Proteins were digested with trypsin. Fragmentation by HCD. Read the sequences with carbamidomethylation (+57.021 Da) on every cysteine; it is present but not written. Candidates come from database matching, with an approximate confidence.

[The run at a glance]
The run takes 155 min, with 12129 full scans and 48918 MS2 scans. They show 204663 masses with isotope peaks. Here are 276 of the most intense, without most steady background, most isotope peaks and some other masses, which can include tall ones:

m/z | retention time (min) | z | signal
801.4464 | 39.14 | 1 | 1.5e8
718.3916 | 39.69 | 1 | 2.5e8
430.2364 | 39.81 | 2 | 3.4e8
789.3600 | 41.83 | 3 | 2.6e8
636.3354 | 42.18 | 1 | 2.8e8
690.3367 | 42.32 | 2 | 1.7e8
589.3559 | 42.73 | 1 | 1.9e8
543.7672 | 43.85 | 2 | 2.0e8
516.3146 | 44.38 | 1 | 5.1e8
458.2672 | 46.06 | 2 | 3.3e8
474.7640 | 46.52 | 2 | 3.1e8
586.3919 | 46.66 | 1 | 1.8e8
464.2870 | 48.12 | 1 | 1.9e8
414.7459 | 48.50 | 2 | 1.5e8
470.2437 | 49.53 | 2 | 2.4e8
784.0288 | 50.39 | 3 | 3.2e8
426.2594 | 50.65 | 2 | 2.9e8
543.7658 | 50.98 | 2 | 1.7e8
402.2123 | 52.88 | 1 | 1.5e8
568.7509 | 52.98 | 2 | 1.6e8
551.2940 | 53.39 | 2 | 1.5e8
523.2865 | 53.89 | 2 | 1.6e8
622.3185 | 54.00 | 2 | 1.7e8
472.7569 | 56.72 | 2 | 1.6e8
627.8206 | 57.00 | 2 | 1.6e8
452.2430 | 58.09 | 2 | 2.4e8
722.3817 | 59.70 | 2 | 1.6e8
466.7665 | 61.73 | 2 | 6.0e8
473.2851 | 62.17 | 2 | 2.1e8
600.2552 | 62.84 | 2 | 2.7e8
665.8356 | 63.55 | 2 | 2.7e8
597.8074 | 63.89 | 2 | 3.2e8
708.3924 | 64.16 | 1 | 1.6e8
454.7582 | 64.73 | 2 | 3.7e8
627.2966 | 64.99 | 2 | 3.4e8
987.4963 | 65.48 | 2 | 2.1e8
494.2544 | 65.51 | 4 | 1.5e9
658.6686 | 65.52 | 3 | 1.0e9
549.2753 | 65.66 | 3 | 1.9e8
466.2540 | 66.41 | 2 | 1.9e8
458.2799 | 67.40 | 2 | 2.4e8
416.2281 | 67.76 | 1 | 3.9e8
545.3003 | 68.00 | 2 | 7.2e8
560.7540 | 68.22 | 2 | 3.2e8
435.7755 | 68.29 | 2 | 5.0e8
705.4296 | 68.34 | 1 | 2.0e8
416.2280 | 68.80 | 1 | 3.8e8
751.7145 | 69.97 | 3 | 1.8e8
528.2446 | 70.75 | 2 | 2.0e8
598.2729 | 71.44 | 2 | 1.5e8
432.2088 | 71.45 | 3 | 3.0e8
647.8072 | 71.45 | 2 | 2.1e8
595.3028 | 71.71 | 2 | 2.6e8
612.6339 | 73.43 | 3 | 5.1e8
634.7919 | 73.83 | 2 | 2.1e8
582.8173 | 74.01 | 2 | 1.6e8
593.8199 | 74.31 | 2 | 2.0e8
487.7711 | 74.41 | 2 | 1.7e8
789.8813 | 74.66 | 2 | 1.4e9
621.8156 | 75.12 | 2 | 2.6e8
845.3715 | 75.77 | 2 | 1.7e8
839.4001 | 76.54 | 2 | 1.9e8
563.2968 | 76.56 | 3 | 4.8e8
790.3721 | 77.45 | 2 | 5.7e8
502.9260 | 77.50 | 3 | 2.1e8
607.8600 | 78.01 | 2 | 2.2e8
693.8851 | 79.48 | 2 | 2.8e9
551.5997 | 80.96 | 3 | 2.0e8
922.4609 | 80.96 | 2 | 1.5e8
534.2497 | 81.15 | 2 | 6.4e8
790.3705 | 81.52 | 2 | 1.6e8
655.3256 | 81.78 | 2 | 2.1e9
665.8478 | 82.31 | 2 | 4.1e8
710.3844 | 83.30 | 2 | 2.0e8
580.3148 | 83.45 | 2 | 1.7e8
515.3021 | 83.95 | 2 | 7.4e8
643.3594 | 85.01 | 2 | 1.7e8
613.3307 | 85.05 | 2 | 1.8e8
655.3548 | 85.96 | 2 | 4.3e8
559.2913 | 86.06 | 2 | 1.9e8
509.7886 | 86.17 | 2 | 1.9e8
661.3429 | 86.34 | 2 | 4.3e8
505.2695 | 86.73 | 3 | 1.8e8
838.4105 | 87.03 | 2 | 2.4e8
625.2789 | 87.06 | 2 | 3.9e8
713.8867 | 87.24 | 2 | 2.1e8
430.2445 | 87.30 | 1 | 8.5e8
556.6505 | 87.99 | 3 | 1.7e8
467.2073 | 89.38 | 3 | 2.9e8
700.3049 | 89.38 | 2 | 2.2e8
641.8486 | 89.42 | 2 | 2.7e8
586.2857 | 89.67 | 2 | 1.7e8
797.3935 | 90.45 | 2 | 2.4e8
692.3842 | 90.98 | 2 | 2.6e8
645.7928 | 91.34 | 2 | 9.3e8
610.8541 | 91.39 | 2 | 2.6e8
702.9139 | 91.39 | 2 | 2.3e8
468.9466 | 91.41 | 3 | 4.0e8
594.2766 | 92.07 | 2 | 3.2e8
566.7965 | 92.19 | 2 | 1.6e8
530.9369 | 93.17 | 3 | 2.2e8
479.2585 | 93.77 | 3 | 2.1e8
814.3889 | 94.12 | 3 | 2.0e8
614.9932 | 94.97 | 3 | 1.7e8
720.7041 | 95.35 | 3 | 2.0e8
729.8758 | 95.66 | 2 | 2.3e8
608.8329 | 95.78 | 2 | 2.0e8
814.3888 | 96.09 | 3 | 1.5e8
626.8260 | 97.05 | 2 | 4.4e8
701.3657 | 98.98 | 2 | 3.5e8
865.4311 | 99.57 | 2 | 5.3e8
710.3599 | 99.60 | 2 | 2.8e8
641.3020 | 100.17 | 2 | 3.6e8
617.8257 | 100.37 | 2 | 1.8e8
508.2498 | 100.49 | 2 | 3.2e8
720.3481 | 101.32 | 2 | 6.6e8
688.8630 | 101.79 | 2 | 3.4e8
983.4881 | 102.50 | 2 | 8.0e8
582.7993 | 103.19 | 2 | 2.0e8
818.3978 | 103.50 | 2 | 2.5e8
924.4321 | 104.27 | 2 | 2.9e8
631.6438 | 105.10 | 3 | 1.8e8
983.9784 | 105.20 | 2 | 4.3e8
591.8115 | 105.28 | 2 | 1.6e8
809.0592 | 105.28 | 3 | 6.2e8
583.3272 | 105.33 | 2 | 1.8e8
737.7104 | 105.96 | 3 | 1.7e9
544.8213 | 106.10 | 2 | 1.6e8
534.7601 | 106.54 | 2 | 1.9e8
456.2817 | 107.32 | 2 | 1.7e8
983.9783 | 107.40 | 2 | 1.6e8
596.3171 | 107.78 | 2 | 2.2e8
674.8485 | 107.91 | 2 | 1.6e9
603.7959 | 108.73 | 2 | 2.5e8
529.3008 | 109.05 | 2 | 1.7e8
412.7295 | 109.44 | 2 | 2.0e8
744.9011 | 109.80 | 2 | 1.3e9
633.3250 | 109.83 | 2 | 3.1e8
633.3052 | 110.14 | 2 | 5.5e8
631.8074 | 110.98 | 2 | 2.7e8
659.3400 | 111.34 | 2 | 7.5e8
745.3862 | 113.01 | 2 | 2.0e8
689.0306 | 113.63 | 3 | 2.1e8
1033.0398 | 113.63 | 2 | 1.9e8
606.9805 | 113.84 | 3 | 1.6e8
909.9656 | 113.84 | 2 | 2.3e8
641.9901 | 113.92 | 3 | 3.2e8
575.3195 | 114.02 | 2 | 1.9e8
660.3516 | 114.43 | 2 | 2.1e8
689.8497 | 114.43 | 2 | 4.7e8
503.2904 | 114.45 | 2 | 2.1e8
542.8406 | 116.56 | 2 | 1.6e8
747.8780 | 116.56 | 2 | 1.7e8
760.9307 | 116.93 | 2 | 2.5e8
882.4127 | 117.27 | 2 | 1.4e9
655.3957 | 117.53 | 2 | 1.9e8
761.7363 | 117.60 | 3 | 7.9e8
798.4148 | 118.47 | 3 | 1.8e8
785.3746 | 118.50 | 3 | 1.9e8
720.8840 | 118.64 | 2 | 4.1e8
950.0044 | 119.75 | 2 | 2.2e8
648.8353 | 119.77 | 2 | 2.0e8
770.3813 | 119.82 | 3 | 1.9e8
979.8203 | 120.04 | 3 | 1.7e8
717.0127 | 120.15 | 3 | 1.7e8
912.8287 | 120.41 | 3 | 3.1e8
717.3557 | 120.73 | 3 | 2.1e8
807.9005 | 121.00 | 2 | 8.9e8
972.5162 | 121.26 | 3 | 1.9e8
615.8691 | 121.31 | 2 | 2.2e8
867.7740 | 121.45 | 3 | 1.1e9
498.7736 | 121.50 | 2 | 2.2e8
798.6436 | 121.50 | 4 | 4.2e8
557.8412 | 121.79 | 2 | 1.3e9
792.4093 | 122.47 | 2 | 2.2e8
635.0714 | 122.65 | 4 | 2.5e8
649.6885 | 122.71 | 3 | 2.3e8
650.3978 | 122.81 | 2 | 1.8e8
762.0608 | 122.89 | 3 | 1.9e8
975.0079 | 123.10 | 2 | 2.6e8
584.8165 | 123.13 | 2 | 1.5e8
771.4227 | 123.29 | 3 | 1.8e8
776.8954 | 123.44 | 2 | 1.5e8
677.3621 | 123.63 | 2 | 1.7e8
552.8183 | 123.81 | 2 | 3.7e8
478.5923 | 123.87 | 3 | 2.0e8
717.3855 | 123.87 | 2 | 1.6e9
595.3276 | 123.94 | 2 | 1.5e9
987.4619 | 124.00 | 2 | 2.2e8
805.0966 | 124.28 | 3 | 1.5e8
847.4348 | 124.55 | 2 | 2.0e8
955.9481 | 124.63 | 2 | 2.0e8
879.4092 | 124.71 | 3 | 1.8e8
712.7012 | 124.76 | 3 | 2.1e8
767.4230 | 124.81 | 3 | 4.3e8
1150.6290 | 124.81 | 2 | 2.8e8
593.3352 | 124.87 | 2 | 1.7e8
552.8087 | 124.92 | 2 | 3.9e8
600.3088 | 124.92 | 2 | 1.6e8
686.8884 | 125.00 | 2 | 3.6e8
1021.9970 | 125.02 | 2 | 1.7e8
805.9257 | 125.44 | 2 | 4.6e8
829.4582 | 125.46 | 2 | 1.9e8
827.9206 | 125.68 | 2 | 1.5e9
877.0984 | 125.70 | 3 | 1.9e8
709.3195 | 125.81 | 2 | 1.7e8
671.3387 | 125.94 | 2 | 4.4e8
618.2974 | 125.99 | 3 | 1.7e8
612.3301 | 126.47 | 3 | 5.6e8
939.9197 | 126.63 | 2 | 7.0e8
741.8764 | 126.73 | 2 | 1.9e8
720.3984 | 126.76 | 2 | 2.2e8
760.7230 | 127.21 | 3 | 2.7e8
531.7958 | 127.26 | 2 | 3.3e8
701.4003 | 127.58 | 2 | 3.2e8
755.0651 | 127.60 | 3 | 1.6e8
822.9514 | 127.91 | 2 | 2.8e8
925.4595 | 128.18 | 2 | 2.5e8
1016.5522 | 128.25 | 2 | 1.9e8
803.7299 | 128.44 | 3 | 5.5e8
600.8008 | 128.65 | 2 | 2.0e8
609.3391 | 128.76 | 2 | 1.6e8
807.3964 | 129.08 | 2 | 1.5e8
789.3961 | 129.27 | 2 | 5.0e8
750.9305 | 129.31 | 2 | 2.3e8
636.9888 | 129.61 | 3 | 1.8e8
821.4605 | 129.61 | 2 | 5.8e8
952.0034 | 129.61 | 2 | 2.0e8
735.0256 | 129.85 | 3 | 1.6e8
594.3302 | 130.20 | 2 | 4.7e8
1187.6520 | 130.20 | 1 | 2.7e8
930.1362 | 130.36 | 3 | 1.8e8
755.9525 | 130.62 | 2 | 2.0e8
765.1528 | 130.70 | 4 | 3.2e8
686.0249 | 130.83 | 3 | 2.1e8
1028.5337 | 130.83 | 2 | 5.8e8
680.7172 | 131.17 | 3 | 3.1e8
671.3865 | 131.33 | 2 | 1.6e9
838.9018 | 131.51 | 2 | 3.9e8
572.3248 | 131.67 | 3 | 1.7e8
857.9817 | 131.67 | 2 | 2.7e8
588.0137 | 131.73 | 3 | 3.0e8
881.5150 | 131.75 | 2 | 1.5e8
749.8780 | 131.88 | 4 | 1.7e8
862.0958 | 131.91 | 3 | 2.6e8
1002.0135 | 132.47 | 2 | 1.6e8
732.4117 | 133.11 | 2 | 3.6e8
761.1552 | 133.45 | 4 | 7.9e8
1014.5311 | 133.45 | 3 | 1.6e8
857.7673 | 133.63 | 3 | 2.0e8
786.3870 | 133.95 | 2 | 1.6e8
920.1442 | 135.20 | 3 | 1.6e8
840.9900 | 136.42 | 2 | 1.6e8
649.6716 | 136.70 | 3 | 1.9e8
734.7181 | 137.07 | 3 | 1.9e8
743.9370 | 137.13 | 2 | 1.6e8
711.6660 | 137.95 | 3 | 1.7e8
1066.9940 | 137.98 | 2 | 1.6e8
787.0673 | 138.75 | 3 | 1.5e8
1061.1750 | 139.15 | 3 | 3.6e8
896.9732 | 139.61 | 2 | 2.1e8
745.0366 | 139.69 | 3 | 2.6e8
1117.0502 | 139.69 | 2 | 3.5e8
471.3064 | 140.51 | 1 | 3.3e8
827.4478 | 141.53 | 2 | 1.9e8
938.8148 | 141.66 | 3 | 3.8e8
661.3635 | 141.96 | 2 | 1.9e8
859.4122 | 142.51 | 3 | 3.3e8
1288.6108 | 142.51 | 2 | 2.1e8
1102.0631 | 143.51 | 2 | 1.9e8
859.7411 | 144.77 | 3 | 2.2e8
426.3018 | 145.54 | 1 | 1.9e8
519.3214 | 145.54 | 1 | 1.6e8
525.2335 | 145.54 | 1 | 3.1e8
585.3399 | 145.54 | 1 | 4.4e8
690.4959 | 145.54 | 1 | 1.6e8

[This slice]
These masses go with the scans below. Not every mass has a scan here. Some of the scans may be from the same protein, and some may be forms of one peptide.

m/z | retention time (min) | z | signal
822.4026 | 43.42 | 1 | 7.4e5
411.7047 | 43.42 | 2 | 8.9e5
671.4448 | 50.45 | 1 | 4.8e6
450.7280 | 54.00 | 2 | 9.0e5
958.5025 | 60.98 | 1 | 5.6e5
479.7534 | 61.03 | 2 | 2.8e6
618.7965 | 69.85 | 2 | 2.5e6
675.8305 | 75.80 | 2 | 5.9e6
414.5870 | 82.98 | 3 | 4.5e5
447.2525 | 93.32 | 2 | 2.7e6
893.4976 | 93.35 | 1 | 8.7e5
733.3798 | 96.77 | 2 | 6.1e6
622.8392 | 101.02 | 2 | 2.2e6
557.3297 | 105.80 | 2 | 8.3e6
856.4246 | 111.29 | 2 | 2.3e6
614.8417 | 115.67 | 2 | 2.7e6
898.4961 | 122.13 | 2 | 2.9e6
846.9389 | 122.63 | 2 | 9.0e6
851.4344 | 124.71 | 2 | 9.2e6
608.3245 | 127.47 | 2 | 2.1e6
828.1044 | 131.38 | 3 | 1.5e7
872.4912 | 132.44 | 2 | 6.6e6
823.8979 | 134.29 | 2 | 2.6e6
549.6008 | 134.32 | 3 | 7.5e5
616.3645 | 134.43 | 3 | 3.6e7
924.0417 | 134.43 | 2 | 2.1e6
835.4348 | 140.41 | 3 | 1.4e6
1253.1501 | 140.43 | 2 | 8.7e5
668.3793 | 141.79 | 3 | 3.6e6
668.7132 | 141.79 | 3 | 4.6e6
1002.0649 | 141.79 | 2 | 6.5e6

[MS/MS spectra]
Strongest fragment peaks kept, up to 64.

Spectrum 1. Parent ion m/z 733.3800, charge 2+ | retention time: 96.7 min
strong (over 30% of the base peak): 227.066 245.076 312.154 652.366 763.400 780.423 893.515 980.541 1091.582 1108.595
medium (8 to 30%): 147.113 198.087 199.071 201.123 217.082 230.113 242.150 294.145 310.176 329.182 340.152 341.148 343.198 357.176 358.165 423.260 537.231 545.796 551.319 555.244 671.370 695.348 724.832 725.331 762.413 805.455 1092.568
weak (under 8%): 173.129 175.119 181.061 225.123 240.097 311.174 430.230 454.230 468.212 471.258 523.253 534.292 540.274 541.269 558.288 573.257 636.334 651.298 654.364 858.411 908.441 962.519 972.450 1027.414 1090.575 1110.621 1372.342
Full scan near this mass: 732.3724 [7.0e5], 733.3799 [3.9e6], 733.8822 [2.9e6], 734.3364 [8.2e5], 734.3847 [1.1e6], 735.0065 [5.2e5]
Candidate sequences:
1. EDIQSIQTQLYK: near certain
Source protein: Soluble lytic murein transglycosylase (Bd1285, Q6MNH0)
Fragment annotation:
- 147.113: y1+
- 173.129: internal-SI-CO
- 201.123: internal-SI
- 217.082: a2+
- 227.066: b2-H2O+
- 230.113: internal-QT
- 242.150: internal-IQ
- 245.076: b2+
- 310.176: y2+
- 329.182: internal-IQS
- 340.152: b3-H2O+
- 343.198: internal-IQT
- 357.176: internal-DIQ
- 358.165: b3+
- 423.260: y3+
- 430.230: internal-SIQT
- 468.212: b4-H2O+
- 471.258: internal-IQTQ
- 534.292: y4-NH3+
- 545.796: y9-H2O++
- 551.319: y4+
- 555.244: b5-H2O+
- 573.257: b5+
- 652.366: y5+
- 762.413: y6-H2O+
- 763.400: y6-NH3+
- 780.423: y6+
- 893.515: y7+
- 980.541: y8+
- 1091.582: y9-NH3+
- 1108.595: y9+

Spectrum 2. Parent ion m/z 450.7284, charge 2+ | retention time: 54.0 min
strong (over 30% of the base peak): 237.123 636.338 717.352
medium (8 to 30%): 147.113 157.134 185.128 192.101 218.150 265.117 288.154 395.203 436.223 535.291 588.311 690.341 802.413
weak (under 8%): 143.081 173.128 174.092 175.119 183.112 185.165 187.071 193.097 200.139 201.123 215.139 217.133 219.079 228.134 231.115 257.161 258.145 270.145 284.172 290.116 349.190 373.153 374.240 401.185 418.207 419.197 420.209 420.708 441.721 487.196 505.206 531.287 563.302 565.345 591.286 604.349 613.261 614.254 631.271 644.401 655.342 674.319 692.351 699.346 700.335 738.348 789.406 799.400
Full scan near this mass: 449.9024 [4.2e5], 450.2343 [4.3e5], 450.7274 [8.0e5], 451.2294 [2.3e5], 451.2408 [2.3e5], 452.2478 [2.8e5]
Candidate sequences:
1. TYTVSMAK: near certain
Source protein: Soluble lytic murein transglycosylase (Bd1285, Q6MNH0)
Fragment annotation:
- 147.113: y1+
- 200.139: y2-H2O+
- 201.123: y2-NH3+
- 218.150: y2+
- 219.079: internal-SM
- 237.123: a2+
- 265.117: b2+
- 270.145: internal-TVS-H2O
- 288.154: internal-TVS
- 290.116: internal-SMA
- 349.190: y3+
- 419.197: y4-NH3+
- 436.223: y4+
- 441.721: p-H2O++
- 535.291: y5+
- 636.338: y6+
- 799.400: y7+

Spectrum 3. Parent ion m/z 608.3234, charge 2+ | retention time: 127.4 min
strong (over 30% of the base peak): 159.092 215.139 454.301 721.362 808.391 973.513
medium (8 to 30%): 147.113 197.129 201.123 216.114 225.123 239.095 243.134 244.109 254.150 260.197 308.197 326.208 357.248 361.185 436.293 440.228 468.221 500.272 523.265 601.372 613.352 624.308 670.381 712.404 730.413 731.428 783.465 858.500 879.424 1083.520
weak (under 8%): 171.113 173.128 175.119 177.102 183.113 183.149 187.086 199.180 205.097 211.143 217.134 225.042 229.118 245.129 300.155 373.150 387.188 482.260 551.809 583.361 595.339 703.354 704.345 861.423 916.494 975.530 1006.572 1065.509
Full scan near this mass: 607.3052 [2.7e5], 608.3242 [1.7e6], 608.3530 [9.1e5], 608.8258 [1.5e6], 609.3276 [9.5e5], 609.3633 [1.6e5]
Candidate sequences:
1. ELGWEFPPLK: near certain
Source protein: Soluble lytic murein transglycosylase (Bd1285, Q6MNH0)
Fragment annotation:
- 147.113: y1+
- 159.092: imm. W
- 171.113: internal-LG
- 183.149: internal-PL-CO
- 211.143: internal-PL
- 215.139: a2+
- 216.114: internal-GW-CO
- 217.134: internal-FP-CO
- 225.123: b2-H2O+
- 243.134: b2+
- 244.109: internal-GW
- 245.129: internal-FP
- 260.197: y2+
- 300.155: b3+
- 308.197: internal-PPL
- 357.248: y3+
- 373.150: internal-GWE
- 436.293: y4-H2O+
- 454.301: y4+
- 468.221: b4-H2O+
- 601.372: y5+
- 712.404: y6-H2O+
- 730.413: y6+
- 916.494: y7+
- 973.513: y8+

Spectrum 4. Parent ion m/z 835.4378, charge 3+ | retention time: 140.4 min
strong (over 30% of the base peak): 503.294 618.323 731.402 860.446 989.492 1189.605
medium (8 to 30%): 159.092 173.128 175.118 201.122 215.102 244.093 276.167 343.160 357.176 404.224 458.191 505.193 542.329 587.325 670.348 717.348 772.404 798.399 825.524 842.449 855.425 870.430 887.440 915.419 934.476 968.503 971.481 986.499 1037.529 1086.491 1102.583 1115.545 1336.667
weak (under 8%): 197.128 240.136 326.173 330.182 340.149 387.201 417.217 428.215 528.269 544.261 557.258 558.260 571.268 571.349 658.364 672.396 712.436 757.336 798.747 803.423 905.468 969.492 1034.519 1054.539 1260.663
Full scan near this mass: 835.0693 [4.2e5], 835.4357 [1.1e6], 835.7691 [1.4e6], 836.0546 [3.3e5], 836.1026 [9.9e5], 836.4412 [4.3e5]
Candidate sequences:
1. VDVNELQGLSLFSIEELDVQTR: near certain
Source protein: Soluble lytic murein transglycosylase (Bd1285, Q6MNH0)
Fragment annotation:
- 173.128: internal-LS-CO
- 175.118: y1+
- 201.122: internal-LS
- 215.102: b2+
- 244.093: internal-NE
- 276.167: y2+
- 343.160: internal-VNE
- 357.176: internal-NEL
- 387.201: y3-NH3+
- 404.224: y3+
- 428.215: b4+
- 458.191: internal-DVNE
- 503.294: y4+
- 557.258: b5+
- 618.323: y5+
- 670.348: b6+
- 731.402: y6+
- 798.399: b7+
- 842.449: y7-H2O+
- 855.425: b8+
- 860.446: y7+
- 968.503: b9+
- 971.481: y8-H2O+
- 989.492: y8+
- 1037.529: b10-H2O+
- 1102.583: y9+
- 1189.605: y10+
- 1336.667: y11+

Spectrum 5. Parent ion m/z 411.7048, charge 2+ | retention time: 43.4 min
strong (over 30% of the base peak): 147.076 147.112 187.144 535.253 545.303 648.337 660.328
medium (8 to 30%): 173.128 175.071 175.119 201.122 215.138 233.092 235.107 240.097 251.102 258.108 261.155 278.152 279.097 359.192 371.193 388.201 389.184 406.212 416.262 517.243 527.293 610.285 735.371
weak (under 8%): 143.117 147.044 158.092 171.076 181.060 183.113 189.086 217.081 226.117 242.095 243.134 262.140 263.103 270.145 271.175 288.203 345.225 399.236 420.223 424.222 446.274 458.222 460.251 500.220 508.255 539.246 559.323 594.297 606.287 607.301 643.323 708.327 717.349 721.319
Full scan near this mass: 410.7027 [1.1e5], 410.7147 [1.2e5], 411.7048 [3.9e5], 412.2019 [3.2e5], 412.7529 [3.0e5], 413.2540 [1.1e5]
Candidate sequences:
1. SSLEQMK: near certain
Source protein: Soluble lytic murein transglycosylase (Bd1285, Q6MNH0)
Fragment annotation:
- 147.076: a2+
- 147.112: y1+
- 175.071: b2+
- 270.145: b3-H2O+
- 278.152: y2+
- 371.193: internal-LEQ
- 388.201: y3-H2O+
- 389.184: y3-NH3+
- 406.212: y3+
- 458.222: internal-SLEQ
- 517.243: y4-H2O+
- 535.253: y4+
- 648.337: y5+
- 735.371: y6+

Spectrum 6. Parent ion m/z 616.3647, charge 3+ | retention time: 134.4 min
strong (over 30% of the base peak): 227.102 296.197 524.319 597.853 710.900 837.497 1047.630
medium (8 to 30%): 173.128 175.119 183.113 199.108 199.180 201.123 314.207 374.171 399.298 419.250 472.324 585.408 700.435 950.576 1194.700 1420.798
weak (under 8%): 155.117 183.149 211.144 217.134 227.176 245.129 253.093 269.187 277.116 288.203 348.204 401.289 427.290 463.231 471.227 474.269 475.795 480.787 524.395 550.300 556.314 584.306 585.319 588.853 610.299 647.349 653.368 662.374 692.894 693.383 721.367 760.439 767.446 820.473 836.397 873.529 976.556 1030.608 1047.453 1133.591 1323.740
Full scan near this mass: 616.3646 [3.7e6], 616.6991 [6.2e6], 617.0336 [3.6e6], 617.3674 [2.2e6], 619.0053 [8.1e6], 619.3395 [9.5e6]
Candidate sequences:
1. LSLIPEFPLHDLALLR: near certain
Source protein: Soluble lytic murein transglycosylase (Bd1285, Q6MNH0)
Fragment annotation:
- 173.128: a2+
- 175.119: y1+
- 183.113: b2-H2O+
- 183.149: internal-IP-CO
- 199.108: internal-PE-CO
- 199.180: internal-LI-CO
- 201.123: b2+
- 211.144: internal-IP
- 217.134: internal-FP-CO
- 227.102: internal-PE
- 227.176: internal-LI
- 245.129: internal-FP
- 253.093: internal-HD
- 277.116: internal-EF
- 288.203: y2+
- 296.197: b3-H2O+
- 314.207: b3+
- 348.204: internal-PLH
- 374.171: internal-PEF
- 399.298: a4+
- 401.289: y3+
- 419.250: y7++
- 427.290: b4+
- 463.231: internal-PLHD
- 471.227: internal-PEFP
- 472.324: y4+
- 475.795: y8++
- 524.319: y9++
- 584.306: internal-PEFPL
- 585.408: y5+
- 588.853: y10-H2O++
- 597.853: y10++
- 647.349: internal-PLHDLA
- 653.368: y11-H2O++
- 662.374: y11++
- 700.435: y6+
- 710.900: y12++
- 721.367: internal-PEFPLH
- 767.446: y13++
- 820.473: y7-NH3+
- 837.497: y7+
- 950.576: y8+
- 1030.608: y9-NH3+
- 1047.630: y9+
- 1194.700: y10+
- 1323.740: y11+
- 1420.798: y12+

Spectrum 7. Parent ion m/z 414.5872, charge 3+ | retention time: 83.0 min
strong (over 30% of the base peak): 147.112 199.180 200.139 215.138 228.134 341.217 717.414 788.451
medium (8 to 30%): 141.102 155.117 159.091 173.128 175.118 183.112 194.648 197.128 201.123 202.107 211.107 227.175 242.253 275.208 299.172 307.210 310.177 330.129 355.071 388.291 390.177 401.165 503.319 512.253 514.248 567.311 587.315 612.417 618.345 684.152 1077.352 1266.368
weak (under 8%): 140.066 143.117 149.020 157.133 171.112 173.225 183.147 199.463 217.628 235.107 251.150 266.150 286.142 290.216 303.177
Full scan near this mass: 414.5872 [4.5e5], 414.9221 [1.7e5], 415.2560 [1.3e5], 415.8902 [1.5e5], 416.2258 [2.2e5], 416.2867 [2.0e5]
Candidate sequences:
1. ILNIAVDDLKK: near certain
Source protein: Soluble lytic murein transglycosylase (Bd1285, Q6MNH0)
Fragment annotation:
- 147.112: y1+
- 194.648: y3++
- 199.180: a2+
- 227.175: b2+
- 275.208: y2+
- 299.172: internal-NIA
- 330.129: internal-VDD
- 341.217: b3+
- 388.291: y3+
- 401.165: internal-AVDD
- 503.319: y4+
- 618.345: y5+
- 717.414: y6+
- 788.451: y7+

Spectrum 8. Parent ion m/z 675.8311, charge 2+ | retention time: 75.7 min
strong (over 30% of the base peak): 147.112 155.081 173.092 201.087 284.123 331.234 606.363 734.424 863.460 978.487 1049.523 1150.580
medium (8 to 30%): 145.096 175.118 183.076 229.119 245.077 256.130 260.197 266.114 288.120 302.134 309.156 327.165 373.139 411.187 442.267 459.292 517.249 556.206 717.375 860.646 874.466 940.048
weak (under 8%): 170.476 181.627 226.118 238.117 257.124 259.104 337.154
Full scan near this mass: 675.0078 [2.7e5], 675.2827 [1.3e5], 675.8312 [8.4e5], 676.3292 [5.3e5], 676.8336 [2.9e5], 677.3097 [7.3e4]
Candidate sequences:
1. EATADEQFQALK: near certain
Source protein: Soluble lytic murein transglycosylase (Bd1285, Q6MNH0)
Fragment annotation:
- 147.112: y1+
- 173.092: a2+
- 183.076: b2-H2O+
- 201.087: b2+
- 245.077: internal-DE
- 260.197: y2+
- 284.123: b3-H2O+
- 288.120: internal-TAD
- 302.134: b3+
- 331.234: y3+
- 442.267: y4-NH3+
- 459.292: y4+
- 606.363: y5+
- 734.424: y6+
- 863.460: y7+
- 978.487: y8+
- 1049.523: y9+
- 1150.580: y10+

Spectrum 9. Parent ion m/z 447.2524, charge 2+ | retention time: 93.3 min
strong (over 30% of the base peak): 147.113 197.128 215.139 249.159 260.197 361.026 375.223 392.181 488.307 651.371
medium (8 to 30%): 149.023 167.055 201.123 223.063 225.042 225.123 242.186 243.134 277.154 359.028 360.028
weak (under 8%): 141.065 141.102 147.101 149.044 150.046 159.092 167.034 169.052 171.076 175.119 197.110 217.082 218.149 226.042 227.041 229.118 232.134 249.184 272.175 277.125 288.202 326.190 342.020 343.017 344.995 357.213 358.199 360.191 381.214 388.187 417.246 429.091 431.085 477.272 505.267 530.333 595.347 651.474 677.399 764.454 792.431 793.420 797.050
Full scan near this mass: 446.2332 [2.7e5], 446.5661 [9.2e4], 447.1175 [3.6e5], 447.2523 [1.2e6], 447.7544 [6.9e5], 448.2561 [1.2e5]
Candidate sequences:
1. ELYIDIK: near certain
Source protein: Soluble lytic murein transglycosylase (Bd1285, Q6MNH0)
Fragment annotation:
- 147.113: y1+
- 201.123: internal-ID-CO
- 215.139: a2+
- 225.123: b2-H2O+
- 229.118: internal-ID
- 242.186: y2-H2O+
- 243.134: b2+
- 249.159: internal-LY-CO
- 260.197: y2+
- 277.154: internal-LY
- 326.190: y5++
- 357.213: y3-H2O+
- 358.199: y3-NH3+
- 375.223: y3+
- 388.187: b3-H2O+
- 392.181: internal-YID
- 488.307: y4+
- 505.267: internal-LYID
- 651.371: y5+
- 764.454: y6+

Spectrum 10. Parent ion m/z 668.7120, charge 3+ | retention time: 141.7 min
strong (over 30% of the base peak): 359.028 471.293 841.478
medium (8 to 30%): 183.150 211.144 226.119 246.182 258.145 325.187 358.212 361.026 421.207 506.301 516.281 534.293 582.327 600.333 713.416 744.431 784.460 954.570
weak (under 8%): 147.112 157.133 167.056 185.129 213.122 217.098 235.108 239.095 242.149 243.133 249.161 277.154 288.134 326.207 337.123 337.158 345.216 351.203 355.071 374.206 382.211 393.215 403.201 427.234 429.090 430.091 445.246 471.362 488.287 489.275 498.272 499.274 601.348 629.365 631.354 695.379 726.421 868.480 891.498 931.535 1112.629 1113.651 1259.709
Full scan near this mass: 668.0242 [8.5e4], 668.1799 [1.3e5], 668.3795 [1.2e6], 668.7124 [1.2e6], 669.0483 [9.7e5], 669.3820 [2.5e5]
Candidate sequences:
1. SGLYLPLFSAIGALEPQVK isolated at M+1: near certain
Source protein: Soluble lytic murein transglycosylase (Bd1285, Q6MNH0)
Fragment annotation:
- 147.112: y1+
- 157.133: internal-AI-CO
- 183.150: internal-LP-CO
- 185.129: internal-AI
- 211.144: internal-LP
- 217.098: internal-FS-H2O
- 226.119: internal-PQ
- 235.108: internal-FS
- 242.149: internal-AIG
- 243.133: internal-LE
- 246.182: y2+
- 249.161: internal-LY-CO
- 258.145: b3+
- 277.154: internal-LY
- 325.187: internal-PQV
- 358.212: internal-PLF
- 374.206: internal-YLP
- 393.215: a4+
- 403.201: b4-H2O+
- 421.207: b4+
- 445.246: internal-PLFS
- 471.293: y4+
- 506.301: a5+
- 516.281: b5-H2O+
- 534.293: b5+
- 582.327: y5-H2O+
- 600.333: y5+
- 629.365: internal-PLFSAI
- 631.354: b6+
- 713.416: y6+
- 726.421: b7-H2O+
- 744.431: b7+
- 784.460: y7+
- 841.478: y8+
- 891.498: b8+
- 954.570: y9+
- 1112.629: y11+
- 1259.709: y12+

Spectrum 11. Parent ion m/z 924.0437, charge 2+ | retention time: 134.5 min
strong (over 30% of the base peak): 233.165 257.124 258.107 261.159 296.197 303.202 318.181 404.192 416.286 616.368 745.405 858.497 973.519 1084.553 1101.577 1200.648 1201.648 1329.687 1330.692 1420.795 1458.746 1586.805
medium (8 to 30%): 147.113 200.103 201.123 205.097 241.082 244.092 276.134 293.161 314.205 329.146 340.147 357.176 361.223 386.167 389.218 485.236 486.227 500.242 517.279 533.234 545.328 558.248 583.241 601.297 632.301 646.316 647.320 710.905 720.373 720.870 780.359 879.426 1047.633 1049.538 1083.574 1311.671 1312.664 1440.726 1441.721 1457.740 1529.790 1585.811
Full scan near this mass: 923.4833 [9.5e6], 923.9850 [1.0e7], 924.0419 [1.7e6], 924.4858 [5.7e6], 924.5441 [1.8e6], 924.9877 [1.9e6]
The same neutral mass as scan 6, in a different charge state and at about the same time. The peaks in common include scan 6's b2+, b3+, y9+, y12+ and y12++.
Candidate sequences:
1. LSLIPEFPLHDLALLR: very likely
Source protein: Soluble lytic murein transglycosylase (Bd1285, Q6MNH0)
Fragment annotation:
- 201.123: b2+
- 296.197: b3-H2O+
- 314.205: b3+
- 710.905: y12++
- 858.497: y15-H2O++
- 1047.633: y9+
- 1420.795: y12+
Probable co-eluting peptide: IFGAQEVQDIEAELGVK, 2+, precursor 923.48. Ions: y1+ 147.113, b2+ 261.159, y3+ 303.202, b3+ 318.181, b4+ 389.218, y4+ 416.286, b5+ 517.279, y5+ 545.328, y6+ 616.368, b6+ 646.316, y7+ 745.405, y9+ 973.519, y10+ 1101.577, y11+ 1200.648, y12+ 1329.687, y13+ 1457.740, y15+ 1585.811

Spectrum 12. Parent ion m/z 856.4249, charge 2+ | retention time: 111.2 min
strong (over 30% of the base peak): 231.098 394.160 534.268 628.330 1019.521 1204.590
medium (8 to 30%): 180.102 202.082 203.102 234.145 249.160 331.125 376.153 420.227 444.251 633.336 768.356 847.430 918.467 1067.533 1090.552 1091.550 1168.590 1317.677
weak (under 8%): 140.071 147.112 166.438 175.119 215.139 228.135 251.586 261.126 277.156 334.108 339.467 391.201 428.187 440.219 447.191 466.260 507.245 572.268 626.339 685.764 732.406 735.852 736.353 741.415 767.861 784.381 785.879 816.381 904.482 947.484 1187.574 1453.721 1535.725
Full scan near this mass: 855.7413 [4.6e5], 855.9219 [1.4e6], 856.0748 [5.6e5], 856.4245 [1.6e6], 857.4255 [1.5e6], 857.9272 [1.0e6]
Candidate sequences:
1. TEYINATADVVNWSK isolated at M+1: near certain
Source protein: Soluble lytic murein transglycosylase (Bd1285, Q6MNH0)
Fragment annotation:
- 147.112: y1+
- 203.102: a2+
- 228.135: internal-IN
- 231.098: b2+
- 234.145: y2+
- 249.160: internal-YI-CO
- 277.156: internal-YI
- 376.153: b3-H2O+
- 394.160: b3+
- 420.227: y3+
- 507.245: b4+
- 534.268: y4+
- 633.336: y5+
- 732.406: y6+
- 847.430: y7+
- 918.467: y8+
- 1019.521: y9+
- 1090.552: y10+
- 1091.550: y10+ 13C
- 1187.574: y11-NH3+
- 1204.590: y11+
- 1317.677: y12+

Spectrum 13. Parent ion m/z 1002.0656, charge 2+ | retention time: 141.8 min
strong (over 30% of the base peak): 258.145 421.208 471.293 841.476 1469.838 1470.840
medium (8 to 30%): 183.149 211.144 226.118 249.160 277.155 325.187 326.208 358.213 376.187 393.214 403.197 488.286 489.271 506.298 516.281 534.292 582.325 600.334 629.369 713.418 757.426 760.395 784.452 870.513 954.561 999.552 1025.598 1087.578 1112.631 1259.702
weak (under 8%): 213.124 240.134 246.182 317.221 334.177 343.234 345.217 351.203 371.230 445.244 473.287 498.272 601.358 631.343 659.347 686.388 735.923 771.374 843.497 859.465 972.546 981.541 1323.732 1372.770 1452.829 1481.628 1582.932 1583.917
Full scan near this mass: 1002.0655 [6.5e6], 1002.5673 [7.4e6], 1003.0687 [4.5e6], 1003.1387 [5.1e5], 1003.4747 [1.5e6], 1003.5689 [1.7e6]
Candidate sequences:
1. SGLYLPLFSAIGALEPQVK: near certain
Source protein: Soluble lytic murein transglycosylase (Bd1285, Q6MNH0)
Fragment annotation:
- 183.149: internal-LP-CO
- 211.144: internal-LP
- 226.118: internal-PQ
- 240.134: b3-H2O+
- 246.182: y2+
- 249.160: internal-LY-CO
- 258.145: b3+
- 277.155: internal-LY
- 325.187: internal-PQV
- 334.177: internal-GLY
- 358.213: internal-PLF
- 393.214: a4+
- 403.197: b4-H2O+
- 421.208: b4+
- 445.244: internal-PLFS
- 471.293: y4+
- 506.298: a5+
- 516.281: b5-H2O+
- 534.292: b5+
- 582.325: y5-H2O+
- 600.334: y5+
- 629.369: internal-PLFSAI
- 631.343: b6+
- 713.418: y6+
- 784.452: y7+
- 841.476: y8+
- 954.561: y9+
- 1025.598: y10+
- 1112.631: y11+
- 1259.702: y12+
- 1372.770: y13+
- 1469.838: y14+
- 1470.840: y14+ 13C
- 1582.932: y15+

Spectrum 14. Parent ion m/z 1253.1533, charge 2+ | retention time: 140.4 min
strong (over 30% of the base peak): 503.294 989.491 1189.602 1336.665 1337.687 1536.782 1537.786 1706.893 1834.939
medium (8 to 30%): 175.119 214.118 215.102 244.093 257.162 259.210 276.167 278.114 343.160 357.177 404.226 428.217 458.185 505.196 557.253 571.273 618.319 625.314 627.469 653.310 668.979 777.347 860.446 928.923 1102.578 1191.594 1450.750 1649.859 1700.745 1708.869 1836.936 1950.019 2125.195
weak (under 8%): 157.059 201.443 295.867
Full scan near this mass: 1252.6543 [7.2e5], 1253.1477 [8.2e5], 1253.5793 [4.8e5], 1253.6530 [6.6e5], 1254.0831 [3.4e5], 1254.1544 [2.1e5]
Candidate sequences:
1. VDVNELQGLSLFSIEELDVQTR isolated at M+1: near certain
Source protein: Soluble lytic murein transglycosylase (Bd1285, Q6MNH0)
Fragment annotation:
- 175.119: y1+
- 214.118: internal-VN
- 215.102: b2+
- 244.093: internal-NE
- 276.167: y2+
- 343.160: internal-VNE
- 357.177: internal-NEL
- 404.226: y3+
- 428.217: b4+
- 458.185: internal-DVNE
- 503.294: y4+
- 557.253: b5+
- 618.319: y5+
- 653.310: b6-NH3+
- 860.446: y7+
- 989.491: y8+
- 1102.578: y9+
- 1189.602: y10+
- 1336.665: y11+
- 1536.782: y13+
- 1537.786: y13+ 13C
- 1649.859: y14+
- 1706.893: y15+
- 1834.939: y16+

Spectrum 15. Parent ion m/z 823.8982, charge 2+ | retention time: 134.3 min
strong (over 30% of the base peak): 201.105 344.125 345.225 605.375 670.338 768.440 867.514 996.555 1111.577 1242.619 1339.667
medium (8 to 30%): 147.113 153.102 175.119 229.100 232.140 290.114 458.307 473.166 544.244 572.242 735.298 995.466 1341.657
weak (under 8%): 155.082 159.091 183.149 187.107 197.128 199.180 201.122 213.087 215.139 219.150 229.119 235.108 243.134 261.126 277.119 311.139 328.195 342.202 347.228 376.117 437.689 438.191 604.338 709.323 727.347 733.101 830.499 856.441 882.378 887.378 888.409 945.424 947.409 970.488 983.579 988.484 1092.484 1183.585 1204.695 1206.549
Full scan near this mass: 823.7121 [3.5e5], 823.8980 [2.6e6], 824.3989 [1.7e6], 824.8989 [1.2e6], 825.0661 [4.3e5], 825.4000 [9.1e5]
Candidate sequences:
1. GSYPMDEVYFILGR: near certain
Source protein: Soluble lytic murein transglycosylase (Bd1285, Q6MNH0)
Fragment annotation:
- 175.119: y1+
- 201.105: internal-PM-CO
- 201.122: internal-EV-CO
- 229.100: internal-PM
- 229.119: internal-EV
- 232.140: y2+
- 261.126: internal-YP
- 290.114: b3-H2O+
- 311.139: internal-YF
- 328.195: y3-NH3+
- 344.125: internal-PMD
- 345.225: y3+
- 376.117: internal-MDE
- 458.307: y4+
- 473.166: internal-PMDE
- 572.242: internal-PMDEV
- 605.375: y5+
- 670.338: y11++
- 735.298: internal-PMDEVY
- 768.440: y6+
- 867.514: y7+
- 996.555: y8+
- 1111.577: y9+
- 1242.619: y10+
- 1339.667: y11+

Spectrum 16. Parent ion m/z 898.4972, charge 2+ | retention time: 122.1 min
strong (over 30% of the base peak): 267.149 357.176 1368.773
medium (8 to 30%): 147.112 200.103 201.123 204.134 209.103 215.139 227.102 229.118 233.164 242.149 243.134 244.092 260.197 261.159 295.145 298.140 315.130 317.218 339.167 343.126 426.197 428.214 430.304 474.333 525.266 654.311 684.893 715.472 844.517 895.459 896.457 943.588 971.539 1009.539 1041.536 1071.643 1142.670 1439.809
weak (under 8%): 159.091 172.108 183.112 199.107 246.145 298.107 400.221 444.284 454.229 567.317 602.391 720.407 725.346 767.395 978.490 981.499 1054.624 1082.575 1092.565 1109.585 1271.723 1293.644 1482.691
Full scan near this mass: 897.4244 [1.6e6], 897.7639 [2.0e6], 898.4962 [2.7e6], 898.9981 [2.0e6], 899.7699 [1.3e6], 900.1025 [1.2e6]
Candidate sequences:
1. LDQAPEAQVELQTLIK: near certain
Source protein: Soluble lytic murein transglycosylase (Bd1285, Q6MNH0)
Fragment annotation:
- 147.112: y1+
- 172.108: internal-QA-CO
- 199.107: internal-PE-CO
- 200.103: internal-QA
- 201.123: a2+
- 215.139: internal-TL
- 227.102: internal-PE
- 229.118: b2+
- 242.149: internal-LQ
- 243.134: internal-EL
- 244.092: internal-DQ
- 260.197: y2+
- 298.140: internal-APE
- 315.130: internal-DQA
- 339.167: b3-H2O+
- 357.176: b3+
- 400.221: a4+
- 426.197: internal-QAPE
- 428.214: b4+
- 474.333: y4+
- 525.266: b5+
- 602.391: y5+
- 654.311: b6+
- 684.893: y12++
- 715.472: y6+
- 720.407: y13++
- 725.346: b7+
- 844.517: y7+
- 943.588: y8+
- 1054.624: y9-NH3+
- 1071.643: y9+
- 1142.670: y10+
- 1271.723: y11+
- 1368.773: y12+
- 1439.809: y13+

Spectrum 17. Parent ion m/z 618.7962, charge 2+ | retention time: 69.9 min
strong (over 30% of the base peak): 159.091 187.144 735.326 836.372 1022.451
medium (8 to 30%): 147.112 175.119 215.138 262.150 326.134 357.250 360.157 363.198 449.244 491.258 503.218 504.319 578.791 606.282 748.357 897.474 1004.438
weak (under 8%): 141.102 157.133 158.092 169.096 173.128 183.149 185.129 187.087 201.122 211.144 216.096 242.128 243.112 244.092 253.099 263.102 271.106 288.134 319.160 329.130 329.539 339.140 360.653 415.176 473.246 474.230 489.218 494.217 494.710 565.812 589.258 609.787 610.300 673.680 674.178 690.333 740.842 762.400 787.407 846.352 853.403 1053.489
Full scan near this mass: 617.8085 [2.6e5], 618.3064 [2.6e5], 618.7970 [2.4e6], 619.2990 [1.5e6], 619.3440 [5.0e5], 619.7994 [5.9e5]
Candidate sequences:
1. TLWTEDQTSR: near certain
Source protein: Soluble lytic murein transglycosylase (Bd1285, Q6MNH0)
Fragment annotation:
- 158.092: y1-NH3+
- 159.091: imm. W
- 175.119: y1+
- 187.144: a2+
- 215.138: b2+
- 216.096: internal-DQ-CO
- 244.092: internal-DQ
- 262.150: y2+
- 288.134: internal-WT
- 363.198: y3+
- 473.246: y4-H2O+
- 474.230: y4-NH3+
- 491.258: y4+
- 503.218: y8-NH3++
- 589.258: y5-NH3+
- 606.282: y5+
- 609.787: p-H2O++
- 735.326: y6+
- 836.372: y7+
- 1004.438: y8-H2O+
- 1022.451: y8+

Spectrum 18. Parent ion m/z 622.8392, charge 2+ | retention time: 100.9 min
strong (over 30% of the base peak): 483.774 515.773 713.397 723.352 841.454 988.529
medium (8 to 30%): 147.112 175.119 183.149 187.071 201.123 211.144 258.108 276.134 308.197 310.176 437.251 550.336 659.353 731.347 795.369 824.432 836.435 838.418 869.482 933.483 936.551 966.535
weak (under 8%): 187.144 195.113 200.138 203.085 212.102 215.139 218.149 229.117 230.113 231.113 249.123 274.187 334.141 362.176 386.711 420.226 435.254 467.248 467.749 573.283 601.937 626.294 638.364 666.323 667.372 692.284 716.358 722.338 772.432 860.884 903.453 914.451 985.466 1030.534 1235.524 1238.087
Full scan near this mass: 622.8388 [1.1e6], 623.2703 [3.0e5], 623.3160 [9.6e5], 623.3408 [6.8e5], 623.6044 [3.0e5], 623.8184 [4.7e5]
Candidate sequences:
1. LTPPLPNFM[+15.9949]AK: near certain
Source protein: Soluble lytic murein transglycosylase (Bd1285, Q6MNH0)
Fragment annotation:
- 147.112: y1+
- 187.144: a2+
- 200.138: y2-H2O+
- 201.123: y2-NH3+
- 215.139: b2+
- 218.149: y2+
- 308.197: internal-PPL
- 362.176: y6++
- 467.248: y8++
- 467.749: y8++ 13C
- 483.774: y9-CH4SO++
- 515.773: y9++
- 626.294: y5+
- 659.353: y6-CH4SO+
- 723.352: y6+
- 772.432: y7-CH4SO+
- 836.435: y7+
- 869.482: y8-CH4SO+
- 933.483: y8+
- 966.535: y9-CH4SO+
- 1030.534: y9+

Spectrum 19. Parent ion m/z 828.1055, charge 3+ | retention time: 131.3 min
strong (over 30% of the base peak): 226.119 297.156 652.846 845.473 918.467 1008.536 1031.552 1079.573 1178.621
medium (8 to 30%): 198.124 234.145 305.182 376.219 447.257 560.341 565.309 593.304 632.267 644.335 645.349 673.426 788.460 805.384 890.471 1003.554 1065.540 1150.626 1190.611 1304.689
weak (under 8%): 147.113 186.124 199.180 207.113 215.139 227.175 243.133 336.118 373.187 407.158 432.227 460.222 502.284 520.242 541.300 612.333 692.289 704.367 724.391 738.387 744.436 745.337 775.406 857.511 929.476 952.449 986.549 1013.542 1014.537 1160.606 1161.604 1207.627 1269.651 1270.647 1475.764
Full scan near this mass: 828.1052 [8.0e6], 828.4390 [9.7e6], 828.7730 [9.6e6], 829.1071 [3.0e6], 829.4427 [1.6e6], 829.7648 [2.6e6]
Candidate sequences:
1. LLNDHPDLLFPQAYGDIIAAASK: near certain
Source protein: Soluble lytic murein transglycosylase (Bd1285, Q6MNH0)
Fragment annotation:
- 147.113: y1+
- 198.124: internal-PQ-CO
- 199.180: a2+
- 226.119: internal-PQ
- 227.175: b2+
- 234.145: y2+
- 297.156: b5++
- 305.182: y3+
- 336.118: internal-YGD
- 373.187: internal-FPQ
- 376.219: y4+
- 407.158: internal-AYGD
- 447.257: y5+
- 460.222: internal-PQAY
- 560.341: y6+
- 565.309: a5+
- 593.304: b5+
- 632.267: internal-PQAYGD
- 644.335: y13-NH3++
- 652.846: y13++
- 673.426: y7+
- 805.384: b7+
- 845.473: y9+
- 890.471: a8+
- 918.467: b8+
- 1003.554: a9+
- 1008.536: y10+
- 1013.542: b9-H2O+
- 1014.537: b9-H2O+ 13C
- 1031.552: b9+
- 1079.573: y11+
- 1150.626: a10+
- 1160.606: b10-H2O+
- 1161.604: b10-NH3+
- 1178.621: b10+
- 1190.611: y12-NH3+
- 1207.627: y12+
- 1304.689: y13+

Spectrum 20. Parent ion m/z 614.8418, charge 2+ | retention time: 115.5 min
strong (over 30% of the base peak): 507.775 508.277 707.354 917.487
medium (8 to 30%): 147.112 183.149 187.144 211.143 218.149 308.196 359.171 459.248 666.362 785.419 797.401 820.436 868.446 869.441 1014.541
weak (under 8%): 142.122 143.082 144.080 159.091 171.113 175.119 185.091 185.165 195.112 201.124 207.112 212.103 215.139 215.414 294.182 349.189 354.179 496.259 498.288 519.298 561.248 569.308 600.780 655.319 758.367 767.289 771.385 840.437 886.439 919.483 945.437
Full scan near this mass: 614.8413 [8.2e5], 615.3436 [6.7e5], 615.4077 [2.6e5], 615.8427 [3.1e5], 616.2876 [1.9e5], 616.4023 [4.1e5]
Against scan 18, the neutral mass is about 15.99 Da lighter. Shared peaks include scan 18's b2+, y1+ and y2+. Moved by the same mass, divided by the ion's charge: that scan's y6+ to 707.354, y6++ to 354.179, y7+ to 820.436, y8+ to 917.487, y8++ to 459.248.
Candidate sequences:
1. LTPPLPNFMAK: near certain
Source protein: Soluble lytic murein transglycosylase (Bd1285, Q6MNH0)
Fragment annotation:
- 147.112: y1+
- 183.149: internal-PL-CO
- 187.144: a2+
- 195.112: internal-PP
- 201.124: y2-NH3+
- 211.143: internal-PL
- 212.103: internal-PN
- 215.139: b2+
- 218.149: y2+
- 294.182: b3-H2O+
- 308.196: internal-PPL
- 349.189: y3+
- 354.179: y6++
- 359.171: internal-PNF
- 459.248: y8++
- 496.259: y4+
- 507.775: y9++
- 508.277: y9++ 13C
- 561.248: internal-PNFMA
- 569.308: internal-PLPNF
- 666.362: internal-PPLPNF
- 707.354: y6+
- 820.436: y7+
- 917.487: y8+
- 1014.541: y9+

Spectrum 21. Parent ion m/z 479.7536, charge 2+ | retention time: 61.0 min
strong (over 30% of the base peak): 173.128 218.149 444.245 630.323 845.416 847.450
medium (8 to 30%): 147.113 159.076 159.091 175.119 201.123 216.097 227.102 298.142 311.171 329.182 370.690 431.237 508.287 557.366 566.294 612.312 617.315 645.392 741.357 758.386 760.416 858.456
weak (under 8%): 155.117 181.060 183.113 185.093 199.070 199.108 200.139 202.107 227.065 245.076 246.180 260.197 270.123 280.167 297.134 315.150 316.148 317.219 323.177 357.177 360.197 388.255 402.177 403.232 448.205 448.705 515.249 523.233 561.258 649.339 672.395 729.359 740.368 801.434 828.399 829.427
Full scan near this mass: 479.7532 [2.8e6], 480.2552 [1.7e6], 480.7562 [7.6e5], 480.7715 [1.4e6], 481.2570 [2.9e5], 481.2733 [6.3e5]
Candidate sequences:
1. LSQWPEAK: near certain
Source protein: Soluble lytic murein transglycosylase (Bd1285, Q6MNH0)
Fragment annotation:
- 147.113: y1+
- 159.091: imm. W
- 173.128: a2+
- 183.113: b2-H2O+
- 199.108: internal-PE-CO
- 200.139: y2-H2O+
- 201.123: b2+
- 216.097: internal-SQ
- 218.149: y2+
- 227.102: internal-PE
- 298.142: internal-PEA
- 311.171: b3-H2O+
- 329.182: b3+
- 370.690: y6-H2O++
- 402.177: internal-SQW
- 444.245: y4+
- 612.312: b5+
- 630.323: y5+
- 740.368: y6-H2O+
- 741.357: b6+
- 758.386: y6+
- 845.416: y7+

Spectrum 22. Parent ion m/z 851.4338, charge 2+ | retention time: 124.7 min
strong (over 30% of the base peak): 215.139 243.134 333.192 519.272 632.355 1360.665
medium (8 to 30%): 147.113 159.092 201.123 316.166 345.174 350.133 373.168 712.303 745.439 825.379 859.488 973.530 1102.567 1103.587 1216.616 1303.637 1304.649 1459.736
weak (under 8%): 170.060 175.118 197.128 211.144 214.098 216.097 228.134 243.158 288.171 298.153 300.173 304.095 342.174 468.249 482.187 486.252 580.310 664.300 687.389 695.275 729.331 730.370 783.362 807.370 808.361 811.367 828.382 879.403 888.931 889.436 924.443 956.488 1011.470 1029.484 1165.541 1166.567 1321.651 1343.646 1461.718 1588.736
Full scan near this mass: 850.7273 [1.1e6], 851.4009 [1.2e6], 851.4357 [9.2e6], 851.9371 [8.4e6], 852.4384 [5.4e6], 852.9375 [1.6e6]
Candidate sequences:
1. LEVGSNENNILWWK: near certain
Source protein: Soluble lytic murein transglycosylase (Bd1285, Q6MNH0)
Fragment annotation:
- 147.113: y1+
- 159.092: imm. W
- 215.139: a2+
- 228.134: internal-NI
- 243.134: b2+
- 300.173: internal-LW
- 316.166: y2-NH3+
- 333.192: y2+
- 342.174: internal-NNI
- 373.168: internal-WW
- 468.249: b5-H2O+
- 486.252: b5+
- 519.272: y3+
- 632.355: y4+
- 730.370: y12++
- 745.439: y5+
- 825.379: b8-H2O+
- 859.488: y6+
- 973.530: y7+
- 1102.567: y8+
- 1166.567: b11-NH3+
- 1216.616: y9+
- 1303.637: y10+
- 1304.649: y10+ 13C
- 1343.646: y11-NH3+
- 1360.665: y11+
- 1459.736: y12+

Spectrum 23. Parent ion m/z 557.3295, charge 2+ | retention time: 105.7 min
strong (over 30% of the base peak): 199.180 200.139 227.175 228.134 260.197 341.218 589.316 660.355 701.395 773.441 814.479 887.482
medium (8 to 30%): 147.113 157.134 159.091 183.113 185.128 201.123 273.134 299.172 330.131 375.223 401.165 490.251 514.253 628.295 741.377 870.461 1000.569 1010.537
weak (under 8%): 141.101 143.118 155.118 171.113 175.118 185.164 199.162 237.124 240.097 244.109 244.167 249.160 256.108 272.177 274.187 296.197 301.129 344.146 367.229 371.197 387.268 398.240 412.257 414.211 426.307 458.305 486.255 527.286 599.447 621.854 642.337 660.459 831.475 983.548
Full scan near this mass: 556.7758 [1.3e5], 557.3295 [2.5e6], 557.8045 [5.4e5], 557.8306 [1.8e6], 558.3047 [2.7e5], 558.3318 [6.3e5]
Compared with scan 7, this peptide measures about 128.10 Da lighter. Shared peaks include that scan's b2+, b3+ and y1+. Moved by the same mass: scan 7's y3+ to 260.197 (y2+ here), y4+ to 375.223 (y3+ here), y5+ to 490.251 (y4+ here), y6+ to 589.316 (y5+ here), y7+ to 660.355 (y6+ here).
Candidate sequences:
1. ILNIAVDDLK: near certain
Source protein: Soluble lytic murein transglycosylase (Bd1285, Q6MNH0)
Fragment annotation:
- 143.118: internal-AV-CO
- 147.113: y1+
- 157.134: internal-IA-CO
- 171.113: internal-AV
- 185.128: internal-IA
- 199.180: a2+
- 200.139: internal-LN-CO
- 227.175: b2+
- 228.134: internal-LN
- 260.197: y2+
- 299.172: internal-NIA
- 330.131: internal-VDD
- 341.218: b3+
- 344.146: internal-DDL
- 375.223: y3+
- 398.240: internal-NIAV
- 401.165: internal-AVDD
- 412.257: internal-LNIA
- 490.251: y4+
- 589.316: y5+
- 660.355: y6+
- 773.441: y7+
- 870.461: y8-NH3+
- 887.482: y8+
- 983.548: y9-NH3+
- 1000.569: y9+

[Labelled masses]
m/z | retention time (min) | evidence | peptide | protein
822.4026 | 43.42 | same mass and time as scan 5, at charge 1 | SSLEQMK | Soluble lytic murein transglycosylase (Q6MNH0)
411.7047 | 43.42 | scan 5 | SSLEQMK | Soluble lytic murein transglycosylase (Q6MNH0)
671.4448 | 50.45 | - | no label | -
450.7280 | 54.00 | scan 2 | TYTVSMAK | Soluble lytic murein transglycosylase (Q6MNH0)
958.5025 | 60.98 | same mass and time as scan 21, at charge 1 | LSQWPEAK | Soluble lytic murein transglycosylase (Q6MNH0)
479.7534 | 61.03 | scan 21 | LSQWPEAK | Soluble lytic murein transglycosylase (Q6MNH0)
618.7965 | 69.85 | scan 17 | TLWTEDQTSR | Soluble lytic murein transglycosylase (Q6MNH0)
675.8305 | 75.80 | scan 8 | EATADEQFQALK | Soluble lytic murein transglycosylase (Q6MNH0)
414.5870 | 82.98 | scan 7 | ILNIAVDDLKK | Soluble lytic murein transglycosylase (Q6MNH0)
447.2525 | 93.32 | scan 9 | ELYIDIK | Soluble lytic murein transglycosylase (Q6MNH0)
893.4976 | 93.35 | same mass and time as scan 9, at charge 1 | ELYIDIK | Soluble lytic murein transglycosylase (Q6MNH0)
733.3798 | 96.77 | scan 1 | EDIQSIQTQLYK | Soluble lytic murein transglycosylase (Q6MNH0)
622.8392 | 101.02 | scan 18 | LTPPLPNFM[+15.9949]AK | Soluble lytic murein transglycosylase (Q6MNH0)
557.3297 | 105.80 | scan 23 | ILNIAVDDLK | Soluble lytic murein transglycosylase (Q6MNH0)
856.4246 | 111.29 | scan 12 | TEYINATADVVNWSK isolated at M+1 | Soluble lytic murein transglycosylase (Q6MNH0)
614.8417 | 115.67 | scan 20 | LTPPLPNFMAK | Soluble lytic murein transglycosylase (Q6MNH0)
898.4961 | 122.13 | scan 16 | LDQAPEAQVELQTLIK | Soluble lytic murein transglycosylase (Q6MNH0)
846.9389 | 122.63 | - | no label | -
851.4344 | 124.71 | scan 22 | LEVGSNENNILWWK | Soluble lytic murein transglycosylase (Q6MNH0)
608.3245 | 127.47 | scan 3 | ELGWEFPPLK | Soluble lytic murein transglycosylase (Q6MNH0)
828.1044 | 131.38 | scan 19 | LLNDHPDLLFPQAYGDIIAAASK | Soluble lytic murein transglycosylase (Q6MNH0)
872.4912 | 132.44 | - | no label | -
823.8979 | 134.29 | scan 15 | GSYPMDEVYFILGR | Soluble lytic murein transglycosylase (Q6MNH0)
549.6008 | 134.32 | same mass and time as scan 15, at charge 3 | GSYPMDEVYFILGR | Soluble lytic murein transglycosylase (Q6MNH0)
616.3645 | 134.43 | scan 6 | LSLIPEFPLHDLALLR | Soluble lytic murein transglycosylase (Q6MNH0)
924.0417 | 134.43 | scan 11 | LSLIPEFPLHDLALLR | Soluble lytic murein transglycosylase (Q6MNH0)
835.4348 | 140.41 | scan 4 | VDVNELQGLSLFSIEELDVQTR | Soluble lytic murein transglycosylase (Q6MNH0)
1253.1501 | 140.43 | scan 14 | VDVNELQGLSLFSIEELDVQTR isolated at M+1 | Soluble lytic murein transglycosylase (Q6MNH0)
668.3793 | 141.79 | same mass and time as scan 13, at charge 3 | SGLYLPLFSAIGALEPQVK | Soluble lytic murein transglycosylase (Q6MNH0)
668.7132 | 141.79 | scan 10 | SGLYLPLFSAIGALEPQVK isolated at M+1 | Soluble lytic murein transglycosylase (Q6MNH0)
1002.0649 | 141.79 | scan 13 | SGLYLPLFSAIGALEPQVK | Soluble lytic murein transglycosylase (Q6MNH0)

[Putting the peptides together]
- Scans 1, 2, 3, 4, 5, 6, 7, 8, 9, 10, 11, 12, 13, 14, 15, 16, 17, 18, 19, 20, 21, 22 and 23: 19 peptides of Soluble lytic murein transglycosylase (Bd1285, Q6MNH0). These scans cover residues 58-68, 80-101, 116-131, 155-161, 209-220, 262-273, 286-300, 326-335, 349-362, 405-419, 442-457, 471-502, 520-530, 549-567 and 570-592 of its 747 residues.